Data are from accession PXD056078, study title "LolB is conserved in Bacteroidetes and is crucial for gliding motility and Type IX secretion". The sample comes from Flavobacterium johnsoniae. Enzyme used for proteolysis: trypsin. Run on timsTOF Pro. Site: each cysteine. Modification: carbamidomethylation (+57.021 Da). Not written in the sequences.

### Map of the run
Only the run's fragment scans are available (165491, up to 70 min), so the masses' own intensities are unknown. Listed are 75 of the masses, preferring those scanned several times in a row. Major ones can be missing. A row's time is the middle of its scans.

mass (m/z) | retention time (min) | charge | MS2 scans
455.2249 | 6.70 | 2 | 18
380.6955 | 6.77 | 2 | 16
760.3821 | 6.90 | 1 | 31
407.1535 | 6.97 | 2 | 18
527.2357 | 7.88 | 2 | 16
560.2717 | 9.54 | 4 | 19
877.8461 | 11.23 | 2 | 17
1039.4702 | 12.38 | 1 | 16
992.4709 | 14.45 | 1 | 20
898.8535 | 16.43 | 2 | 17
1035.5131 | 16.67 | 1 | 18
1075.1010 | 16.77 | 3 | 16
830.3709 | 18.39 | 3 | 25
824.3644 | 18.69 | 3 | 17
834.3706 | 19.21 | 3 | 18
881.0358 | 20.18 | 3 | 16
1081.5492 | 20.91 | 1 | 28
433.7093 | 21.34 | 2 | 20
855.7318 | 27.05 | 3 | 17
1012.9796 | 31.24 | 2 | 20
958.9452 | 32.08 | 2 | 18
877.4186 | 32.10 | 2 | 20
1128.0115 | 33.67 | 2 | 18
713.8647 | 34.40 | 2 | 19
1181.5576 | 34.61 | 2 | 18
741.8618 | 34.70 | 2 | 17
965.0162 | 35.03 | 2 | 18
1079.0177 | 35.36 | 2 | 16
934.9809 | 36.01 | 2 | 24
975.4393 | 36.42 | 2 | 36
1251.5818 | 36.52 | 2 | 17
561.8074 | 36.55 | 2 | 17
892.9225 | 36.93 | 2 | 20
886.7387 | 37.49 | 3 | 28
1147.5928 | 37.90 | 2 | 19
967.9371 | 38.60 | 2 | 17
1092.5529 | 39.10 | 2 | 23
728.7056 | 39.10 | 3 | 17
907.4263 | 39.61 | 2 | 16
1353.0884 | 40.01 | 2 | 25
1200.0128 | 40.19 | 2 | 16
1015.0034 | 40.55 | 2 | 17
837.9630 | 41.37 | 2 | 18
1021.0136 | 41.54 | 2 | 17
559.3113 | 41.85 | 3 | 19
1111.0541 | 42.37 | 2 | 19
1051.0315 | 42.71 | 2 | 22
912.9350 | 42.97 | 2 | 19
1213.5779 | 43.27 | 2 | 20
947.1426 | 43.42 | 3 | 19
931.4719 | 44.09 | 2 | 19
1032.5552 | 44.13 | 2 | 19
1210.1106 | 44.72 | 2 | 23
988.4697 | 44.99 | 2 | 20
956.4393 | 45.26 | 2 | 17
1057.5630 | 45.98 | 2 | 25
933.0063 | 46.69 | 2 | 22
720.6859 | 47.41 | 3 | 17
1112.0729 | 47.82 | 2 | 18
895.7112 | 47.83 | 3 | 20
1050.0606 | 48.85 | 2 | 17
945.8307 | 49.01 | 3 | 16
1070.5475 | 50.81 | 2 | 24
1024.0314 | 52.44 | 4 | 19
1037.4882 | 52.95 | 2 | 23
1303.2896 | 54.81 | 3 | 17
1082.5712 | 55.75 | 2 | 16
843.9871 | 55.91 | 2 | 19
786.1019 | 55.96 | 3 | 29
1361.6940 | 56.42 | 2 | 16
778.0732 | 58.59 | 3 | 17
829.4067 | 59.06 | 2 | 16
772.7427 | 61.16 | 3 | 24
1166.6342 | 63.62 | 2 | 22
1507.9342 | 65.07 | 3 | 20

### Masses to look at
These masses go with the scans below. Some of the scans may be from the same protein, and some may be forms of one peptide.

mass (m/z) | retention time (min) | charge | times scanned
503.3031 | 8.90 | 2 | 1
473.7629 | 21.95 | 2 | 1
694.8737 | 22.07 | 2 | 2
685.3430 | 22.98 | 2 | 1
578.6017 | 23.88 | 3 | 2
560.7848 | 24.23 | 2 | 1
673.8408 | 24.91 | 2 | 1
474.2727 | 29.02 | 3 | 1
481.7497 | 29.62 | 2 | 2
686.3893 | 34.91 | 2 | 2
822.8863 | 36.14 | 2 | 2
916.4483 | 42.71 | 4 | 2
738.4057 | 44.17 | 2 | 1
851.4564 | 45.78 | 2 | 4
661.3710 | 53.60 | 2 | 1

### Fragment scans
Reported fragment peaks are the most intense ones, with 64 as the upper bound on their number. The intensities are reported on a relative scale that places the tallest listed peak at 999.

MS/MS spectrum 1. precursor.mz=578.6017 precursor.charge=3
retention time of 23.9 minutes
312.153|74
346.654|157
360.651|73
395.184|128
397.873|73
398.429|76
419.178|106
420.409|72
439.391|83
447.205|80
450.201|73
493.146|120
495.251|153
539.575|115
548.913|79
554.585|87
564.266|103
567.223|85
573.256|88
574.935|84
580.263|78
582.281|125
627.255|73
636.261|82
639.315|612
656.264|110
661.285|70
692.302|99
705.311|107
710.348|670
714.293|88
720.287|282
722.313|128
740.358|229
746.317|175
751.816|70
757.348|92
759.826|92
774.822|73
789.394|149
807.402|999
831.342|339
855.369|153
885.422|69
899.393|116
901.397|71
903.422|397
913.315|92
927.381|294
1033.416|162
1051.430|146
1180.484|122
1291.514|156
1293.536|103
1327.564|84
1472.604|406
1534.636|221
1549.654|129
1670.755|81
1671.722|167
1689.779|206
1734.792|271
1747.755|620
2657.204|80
Matches: unidentified

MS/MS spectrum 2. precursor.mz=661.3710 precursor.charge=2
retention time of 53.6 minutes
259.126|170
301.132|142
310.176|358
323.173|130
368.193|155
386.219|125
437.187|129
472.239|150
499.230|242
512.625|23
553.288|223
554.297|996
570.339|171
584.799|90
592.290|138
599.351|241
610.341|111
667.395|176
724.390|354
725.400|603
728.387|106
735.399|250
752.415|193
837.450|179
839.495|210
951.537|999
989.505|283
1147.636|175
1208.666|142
Matches:
- IAWNLGLPFYK: confident
From: AAA ATPase, central domain protein (Fjoh_2640, A5FGK6)
Ion assignments: 951.537 y8 | 554.297 y4 | 310.176 y2 | 724.390 y6 | 1208.666 y10

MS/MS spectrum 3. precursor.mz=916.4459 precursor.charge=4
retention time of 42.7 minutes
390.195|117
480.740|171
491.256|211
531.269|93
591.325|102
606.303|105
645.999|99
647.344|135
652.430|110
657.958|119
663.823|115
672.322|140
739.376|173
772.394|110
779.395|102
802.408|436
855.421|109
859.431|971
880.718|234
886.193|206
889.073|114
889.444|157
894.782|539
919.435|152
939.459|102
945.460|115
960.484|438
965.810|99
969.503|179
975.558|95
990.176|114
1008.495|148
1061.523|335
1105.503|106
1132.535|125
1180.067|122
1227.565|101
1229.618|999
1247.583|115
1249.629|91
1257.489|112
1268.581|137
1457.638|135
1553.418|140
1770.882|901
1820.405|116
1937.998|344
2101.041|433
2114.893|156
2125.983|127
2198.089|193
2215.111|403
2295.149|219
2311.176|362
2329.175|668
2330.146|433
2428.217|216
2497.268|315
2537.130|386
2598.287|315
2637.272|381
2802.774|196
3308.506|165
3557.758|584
Matches: not identified

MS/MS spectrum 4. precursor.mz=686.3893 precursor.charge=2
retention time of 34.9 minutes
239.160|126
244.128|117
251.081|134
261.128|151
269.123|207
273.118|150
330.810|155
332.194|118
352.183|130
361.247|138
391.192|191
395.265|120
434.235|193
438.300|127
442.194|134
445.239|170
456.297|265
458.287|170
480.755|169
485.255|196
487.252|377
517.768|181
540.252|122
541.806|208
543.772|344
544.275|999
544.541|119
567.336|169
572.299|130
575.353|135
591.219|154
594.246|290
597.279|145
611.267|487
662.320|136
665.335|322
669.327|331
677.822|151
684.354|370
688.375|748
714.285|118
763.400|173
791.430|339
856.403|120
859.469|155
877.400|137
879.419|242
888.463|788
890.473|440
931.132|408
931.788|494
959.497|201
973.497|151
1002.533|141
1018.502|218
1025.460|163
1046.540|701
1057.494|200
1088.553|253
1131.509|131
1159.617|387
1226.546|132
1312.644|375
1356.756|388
Matches:
- VILSAPSEVDTIK: confident
From: Glyceraldehyde 3-phosphate dehydrogenase (SAMN05444388_103213, A0A1M5KU26)
Ion assignments: 888.463 y8 | 1046.540 y10 | 1159.617 y11 | 791.430 y7 | 959.497 y9 | 361.247 y3 | 395.265 b4-H2O

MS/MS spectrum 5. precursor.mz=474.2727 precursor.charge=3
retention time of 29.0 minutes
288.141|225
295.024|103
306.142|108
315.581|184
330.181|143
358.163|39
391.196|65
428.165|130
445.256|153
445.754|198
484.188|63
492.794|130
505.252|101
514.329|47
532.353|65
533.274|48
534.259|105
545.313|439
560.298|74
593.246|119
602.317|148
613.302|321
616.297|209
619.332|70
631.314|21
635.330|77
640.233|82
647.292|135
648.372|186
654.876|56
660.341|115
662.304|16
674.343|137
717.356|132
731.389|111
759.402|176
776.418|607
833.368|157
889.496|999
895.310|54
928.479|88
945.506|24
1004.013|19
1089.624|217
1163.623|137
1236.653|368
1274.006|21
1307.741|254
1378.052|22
Matches:
- IAFSIIEDEKKK: fairly confident
From: AAA ATPase, central domain protein (Fjoh_2640, A5FGK6)
Ion assignments: 889.496 y7 | 776.418 y6 | 545.313 y9^2 | 1307.741 y11 | 1089.624 y9 | 759.402 y6-NH3 | 445.256 y7^2 | 492.794 y8-H2O^2 | 532.353 y4 | 514.329 y4-H2O | 358.163 int(IED)

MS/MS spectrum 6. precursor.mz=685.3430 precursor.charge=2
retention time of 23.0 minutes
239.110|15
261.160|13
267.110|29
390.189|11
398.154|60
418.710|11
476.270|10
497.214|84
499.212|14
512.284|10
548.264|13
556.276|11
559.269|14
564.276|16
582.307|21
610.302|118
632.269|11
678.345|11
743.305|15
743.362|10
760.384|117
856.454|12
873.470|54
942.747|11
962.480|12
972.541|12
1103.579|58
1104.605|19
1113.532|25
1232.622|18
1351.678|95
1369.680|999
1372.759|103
Matches:
- HEMVLPSSVENK: confident
From: AAA ATPase, central domain protein (Fjoh_2640, A5FGK6)
Ion assignments: 1369.680 prec | 610.302 b5 | 760.384 y7 | 497.214 b4 | 398.154 b3 | 1103.579 y10 | 873.470 y8 | 267.110 b2 | 582.307 a5 | 1232.622 y11 | 559.269 y5-NH3 | 261.160 y2 | 856.454 y8-NH3 | 972.541 y9 | 962.480 b9-H2O | 743.362 y7-NH3

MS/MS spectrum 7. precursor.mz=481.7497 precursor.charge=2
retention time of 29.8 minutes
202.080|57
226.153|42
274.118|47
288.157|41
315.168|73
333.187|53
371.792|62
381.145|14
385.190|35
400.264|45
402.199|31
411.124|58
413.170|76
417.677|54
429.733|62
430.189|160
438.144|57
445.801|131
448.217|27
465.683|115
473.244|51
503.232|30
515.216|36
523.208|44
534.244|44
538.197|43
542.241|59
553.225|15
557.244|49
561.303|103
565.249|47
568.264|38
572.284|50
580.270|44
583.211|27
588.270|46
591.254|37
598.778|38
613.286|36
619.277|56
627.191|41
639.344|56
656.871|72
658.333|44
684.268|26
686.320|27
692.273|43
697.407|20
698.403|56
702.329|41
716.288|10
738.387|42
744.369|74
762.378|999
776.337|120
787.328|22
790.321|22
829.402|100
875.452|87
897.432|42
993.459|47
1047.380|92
Matches:
- SISNLDWK: confident
From: Glyceraldehyde 3-phosphate dehydrogenase (SAMN05444388_103213, A0A1M5KU26)
Ion assignments: 762.378 y6 | 561.303 y4 | 875.452 y7 | 744.369 y6-H2O | 315.168 int(ISN) | 333.187 y2 | 473.244 prec-NH3^2 | 288.157 b3 | 613.286 b6-NH3 | 402.199 b4 | 448.217 y3

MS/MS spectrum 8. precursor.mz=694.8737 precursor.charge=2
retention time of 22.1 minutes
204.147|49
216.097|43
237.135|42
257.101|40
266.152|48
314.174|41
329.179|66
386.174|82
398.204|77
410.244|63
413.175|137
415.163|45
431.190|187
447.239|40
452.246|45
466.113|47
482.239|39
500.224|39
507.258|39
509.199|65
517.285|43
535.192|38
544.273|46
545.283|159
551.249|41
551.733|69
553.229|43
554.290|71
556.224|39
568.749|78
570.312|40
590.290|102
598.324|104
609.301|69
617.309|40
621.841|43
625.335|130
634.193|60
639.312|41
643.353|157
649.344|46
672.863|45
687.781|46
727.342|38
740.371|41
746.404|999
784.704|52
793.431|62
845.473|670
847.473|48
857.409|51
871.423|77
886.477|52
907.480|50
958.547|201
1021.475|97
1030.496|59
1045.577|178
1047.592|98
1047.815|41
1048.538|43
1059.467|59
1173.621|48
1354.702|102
Matches:
- GASQSIVPTTTGAAK: fairly confident
From: Glyceraldehyde 3-phosphate dehydrogenase (SAMN05444388_103213, A0A1M5KU26)
Ion assignments: 746.404 y8 | 845.473 y9 | 958.547 y10 | 431.190 b5 | 1045.577 y11 | 643.353 b7 | 413.175 b5-H2O | 625.335 b7-H2O | 329.179 y4-NH3 | 544.273 b6 | 649.344 y7 | 621.841 y13-H2O^2 | 216.097 b3

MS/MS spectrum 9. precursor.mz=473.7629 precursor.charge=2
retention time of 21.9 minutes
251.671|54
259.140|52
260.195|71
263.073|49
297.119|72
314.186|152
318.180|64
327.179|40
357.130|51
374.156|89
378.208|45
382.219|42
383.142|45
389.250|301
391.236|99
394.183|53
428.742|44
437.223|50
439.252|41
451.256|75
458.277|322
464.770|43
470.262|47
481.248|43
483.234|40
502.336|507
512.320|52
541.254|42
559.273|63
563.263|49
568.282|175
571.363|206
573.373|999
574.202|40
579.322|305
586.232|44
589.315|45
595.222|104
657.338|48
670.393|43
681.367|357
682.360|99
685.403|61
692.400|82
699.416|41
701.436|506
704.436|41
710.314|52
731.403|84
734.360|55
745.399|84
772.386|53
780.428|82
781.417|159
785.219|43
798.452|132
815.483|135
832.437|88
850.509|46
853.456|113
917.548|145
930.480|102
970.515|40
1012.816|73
Matches:
- MNQALLTR: confident
From: AAA ATPase, central domain protein (Fjoh_2640, A5FGK6)
Ion assignments: 573.373 y5 | 502.336 y4 | 701.436 y6 | 389.250 y3 | 815.483 y7 | 798.452 y7-NH3 | 374.156 b3 | 251.671 y4^2 | 259.140 y2-NH3 | 541.254 b5-NH3

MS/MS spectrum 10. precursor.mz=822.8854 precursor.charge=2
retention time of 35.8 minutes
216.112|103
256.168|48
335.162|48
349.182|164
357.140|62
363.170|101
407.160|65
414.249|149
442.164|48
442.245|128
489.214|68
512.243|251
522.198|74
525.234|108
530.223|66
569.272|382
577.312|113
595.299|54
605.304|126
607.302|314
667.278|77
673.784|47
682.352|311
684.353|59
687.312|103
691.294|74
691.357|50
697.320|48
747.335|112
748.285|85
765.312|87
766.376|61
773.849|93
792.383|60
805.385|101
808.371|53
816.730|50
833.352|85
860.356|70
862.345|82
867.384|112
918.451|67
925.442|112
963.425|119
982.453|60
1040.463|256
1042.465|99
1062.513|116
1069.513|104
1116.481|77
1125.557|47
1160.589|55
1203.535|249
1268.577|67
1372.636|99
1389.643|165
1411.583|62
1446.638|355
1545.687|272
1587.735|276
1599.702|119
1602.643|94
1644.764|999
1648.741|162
Matches:
- VVGWYDNEIGYSSR: confident
From: Glyceraldehyde 3-phosphate dehydrogenase (SAMN05444388_103213, A0A1M5KU26)
Ion assignments: 1644.764 prec | 569.272 y5 | 1446.638 y12 | 682.352 y6 | 1545.687 y13 | 1040.463 y9 | 512.243 y4 | 1203.535 y10 | 349.182 y3 | 414.249 a4 | 442.245 b4 | 605.304 b5 | 963.425 b8 | 577.312 a5 | 925.442 y8 | 1116.481 b10-NH3 | 522.198 int(GWYD) | 256.168 b3

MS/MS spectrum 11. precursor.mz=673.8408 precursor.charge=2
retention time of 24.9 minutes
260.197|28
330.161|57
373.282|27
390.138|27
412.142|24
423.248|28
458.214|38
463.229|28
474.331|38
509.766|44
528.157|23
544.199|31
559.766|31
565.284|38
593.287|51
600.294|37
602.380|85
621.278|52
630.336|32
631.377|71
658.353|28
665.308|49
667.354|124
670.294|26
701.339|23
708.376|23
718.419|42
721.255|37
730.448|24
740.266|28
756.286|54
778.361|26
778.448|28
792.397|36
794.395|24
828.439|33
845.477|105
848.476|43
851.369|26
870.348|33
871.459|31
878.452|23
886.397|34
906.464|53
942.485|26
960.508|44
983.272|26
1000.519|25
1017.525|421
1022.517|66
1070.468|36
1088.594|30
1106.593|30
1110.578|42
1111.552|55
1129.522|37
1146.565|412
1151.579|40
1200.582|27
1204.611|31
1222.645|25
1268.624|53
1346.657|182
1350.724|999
Matches:
- SIEGDQDQTLIK: confident
From: AAA ATPase, central domain protein (Fjoh_2640, A5FGK6)
Ion assignments: 1017.525 y9 | 1146.565 y10 | 845.477 y7 | 602.380 y5 | 330.161 b3 | 960.508 y8 | 474.331 y4 | 1129.522 y10-NH3 | 1070.468 b10-NH3 | 828.439 y7-NH3 | 630.336 y11^2 | 260.197 y2 | 423.248 y7^2 | 1200.582 b11 | 373.282 y3 | 942.485 y8-H2O

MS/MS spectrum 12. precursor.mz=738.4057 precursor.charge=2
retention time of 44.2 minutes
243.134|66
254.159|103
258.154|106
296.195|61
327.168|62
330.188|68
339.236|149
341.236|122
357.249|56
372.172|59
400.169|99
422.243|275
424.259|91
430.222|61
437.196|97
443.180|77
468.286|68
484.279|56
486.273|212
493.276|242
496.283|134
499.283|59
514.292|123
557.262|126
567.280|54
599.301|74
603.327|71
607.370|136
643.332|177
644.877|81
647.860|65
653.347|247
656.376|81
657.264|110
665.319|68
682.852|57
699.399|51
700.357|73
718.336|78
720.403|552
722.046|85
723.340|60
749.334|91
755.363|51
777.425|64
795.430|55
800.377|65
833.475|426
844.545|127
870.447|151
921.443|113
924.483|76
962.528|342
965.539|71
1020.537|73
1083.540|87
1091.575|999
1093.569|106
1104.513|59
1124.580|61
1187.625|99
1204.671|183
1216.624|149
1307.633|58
Matches:
- AVTIEEINIAFQK: confident
From: Glyceraldehyde 3-phosphate dehydrogenase (SAMN05444388_103213, A0A1M5KU26)
Ion assignments: 1091.575 y9 | 720.403 y6 | 833.475 y7 | 962.528 y8 | 422.243 y3 | 653.347 y11^2 | 493.276 y4 | 1204.671 y10 | 643.332 b6 | 870.447 b8 | 496.283 b5-H2O | 514.292 b5 | 1187.625 y10-NH3 | 965.539 b9-H2O | 243.134 int(IE)

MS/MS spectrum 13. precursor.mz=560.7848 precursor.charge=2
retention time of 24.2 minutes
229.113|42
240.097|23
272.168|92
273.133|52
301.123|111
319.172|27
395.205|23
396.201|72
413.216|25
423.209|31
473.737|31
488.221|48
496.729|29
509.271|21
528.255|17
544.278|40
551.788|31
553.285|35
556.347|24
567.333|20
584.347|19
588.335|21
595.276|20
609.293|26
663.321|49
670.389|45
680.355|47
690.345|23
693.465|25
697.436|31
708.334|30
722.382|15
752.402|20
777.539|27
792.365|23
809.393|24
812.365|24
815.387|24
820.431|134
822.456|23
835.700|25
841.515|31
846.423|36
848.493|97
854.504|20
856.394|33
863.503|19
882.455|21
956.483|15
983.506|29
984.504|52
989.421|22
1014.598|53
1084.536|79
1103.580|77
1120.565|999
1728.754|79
Matches:
- HYLFFHEK: leaning
From: Glyceraldehyde 3-phosphate dehydrogenase (SAMN05444388_103213, A0A1M5KU26), if the peptide is right
Ion assignments: 1120.565 prec | 820.431 y6 | 396.201 b3-H2O | 273.133 a2 | 423.209 b6^2 | 551.788 prec-H2O^2 | 983.506 y7 | 413.216 y3 | 690.345 b5-H2O | 395.205 y3-H2O

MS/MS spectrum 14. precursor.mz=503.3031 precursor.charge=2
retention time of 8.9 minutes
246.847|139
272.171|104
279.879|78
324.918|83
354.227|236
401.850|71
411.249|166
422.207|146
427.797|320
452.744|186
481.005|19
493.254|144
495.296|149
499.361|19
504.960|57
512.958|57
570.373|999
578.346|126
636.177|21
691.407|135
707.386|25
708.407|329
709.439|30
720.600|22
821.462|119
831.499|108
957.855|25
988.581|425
Matches:
- LANHGLKPR: confident
From: AAA ATPase, central domain protein (Fjoh_2640, A5FGK6)
Ion assignments: 570.373 y5 | 493.254 b5 | 821.462 y7 | 831.499 b8 | 272.171 y2

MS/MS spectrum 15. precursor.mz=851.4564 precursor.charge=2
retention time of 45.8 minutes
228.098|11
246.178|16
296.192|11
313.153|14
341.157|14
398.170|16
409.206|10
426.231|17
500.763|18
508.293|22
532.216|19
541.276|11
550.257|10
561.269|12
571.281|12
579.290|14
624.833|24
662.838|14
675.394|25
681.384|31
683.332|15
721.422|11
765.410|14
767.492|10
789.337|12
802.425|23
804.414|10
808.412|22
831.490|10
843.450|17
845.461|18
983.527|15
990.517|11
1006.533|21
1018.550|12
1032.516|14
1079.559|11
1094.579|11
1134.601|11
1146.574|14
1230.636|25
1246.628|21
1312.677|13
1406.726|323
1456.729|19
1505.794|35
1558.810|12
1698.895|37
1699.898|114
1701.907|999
Matches:
- VPVPDGSLTDITFNVK: fairly confident
From: Glyceraldehyde 3-phosphate dehydrogenase (SAMN05444388_103213, A0A1M5KU26)
Ion assignments: 1701.907 prec | 1406.726 y13 | 1505.794 y14 | 1456.729 b14 | 246.178 y2 | 765.410 b8 | 1094.579 b11 | 721.422 y6 | 296.192 b3

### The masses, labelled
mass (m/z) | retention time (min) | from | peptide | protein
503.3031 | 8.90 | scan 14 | LANHGLKPR | AAA ATPase, central domain protein (A5FGK6)
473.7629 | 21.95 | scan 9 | MNQALLTR | AAA ATPase, central domain protein (A5FGK6)
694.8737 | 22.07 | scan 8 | GASQSIVPTTTGAAK | Glyceraldehyde 3-phosphate dehydrogenase (A0A1M5KU26)
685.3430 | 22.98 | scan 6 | HEMVLPSSVENK | AAA ATPase, central domain protein (A5FGK6)
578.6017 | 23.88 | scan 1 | unassigned | -
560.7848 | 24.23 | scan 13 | HYLFFHEK (uncertain) | Glyceraldehyde 3-phosphate dehydrogenase (A0A1M5KU26), if the peptide is right
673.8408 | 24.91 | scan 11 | SIEGDQDQTLIK | AAA ATPase, central domain protein (A5FGK6)
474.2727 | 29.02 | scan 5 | IAFSIIEDEKKK | AAA ATPase, central domain protein (A5FGK6)
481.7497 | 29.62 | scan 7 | SISNLDWK | Glyceraldehyde 3-phosphate dehydrogenase (A0A1M5KU26)
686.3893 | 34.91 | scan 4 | VILSAPSEVDTIK | Glyceraldehyde 3-phosphate dehydrogenase (A0A1M5KU26)
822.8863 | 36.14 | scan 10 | VVGWYDNEIGYSSR | Glyceraldehyde 3-phosphate dehydrogenase (A0A1M5KU26)
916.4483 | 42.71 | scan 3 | unassigned | -
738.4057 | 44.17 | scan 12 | AVTIEEINIAFQK | Glyceraldehyde 3-phosphate dehydrogenase (A0A1M5KU26)
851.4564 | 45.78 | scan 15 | VPVPDGSLTDITFNVK | Glyceraldehyde 3-phosphate dehydrogenase (A0A1M5KU26)
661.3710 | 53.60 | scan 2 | IAWNLGLPFYK | AAA ATPase, central domain protein (A5FGK6)

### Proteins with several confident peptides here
- Scans 2, 5, 6, 9, 11 and 14: 6 peptides of AAA ATPase, central domain protein (Fjoh_2640, A5FGK6). These scans cover residues 1-8, 12-35, 93-104, 118-126 and 146-156 of its 332 residues.
- Scans 4, 7, 8, 10, 12 and 15: 6 peptides of Glyceraldehyde 3-phosphate dehydrogenase (SAMN05444388_103213, A0A1M5KU26). These scans cover residues 79-86, 117-129, 200-214, 234-249, 251-263 and 308-321 of its 332 residues. Scan 13 may belong here too.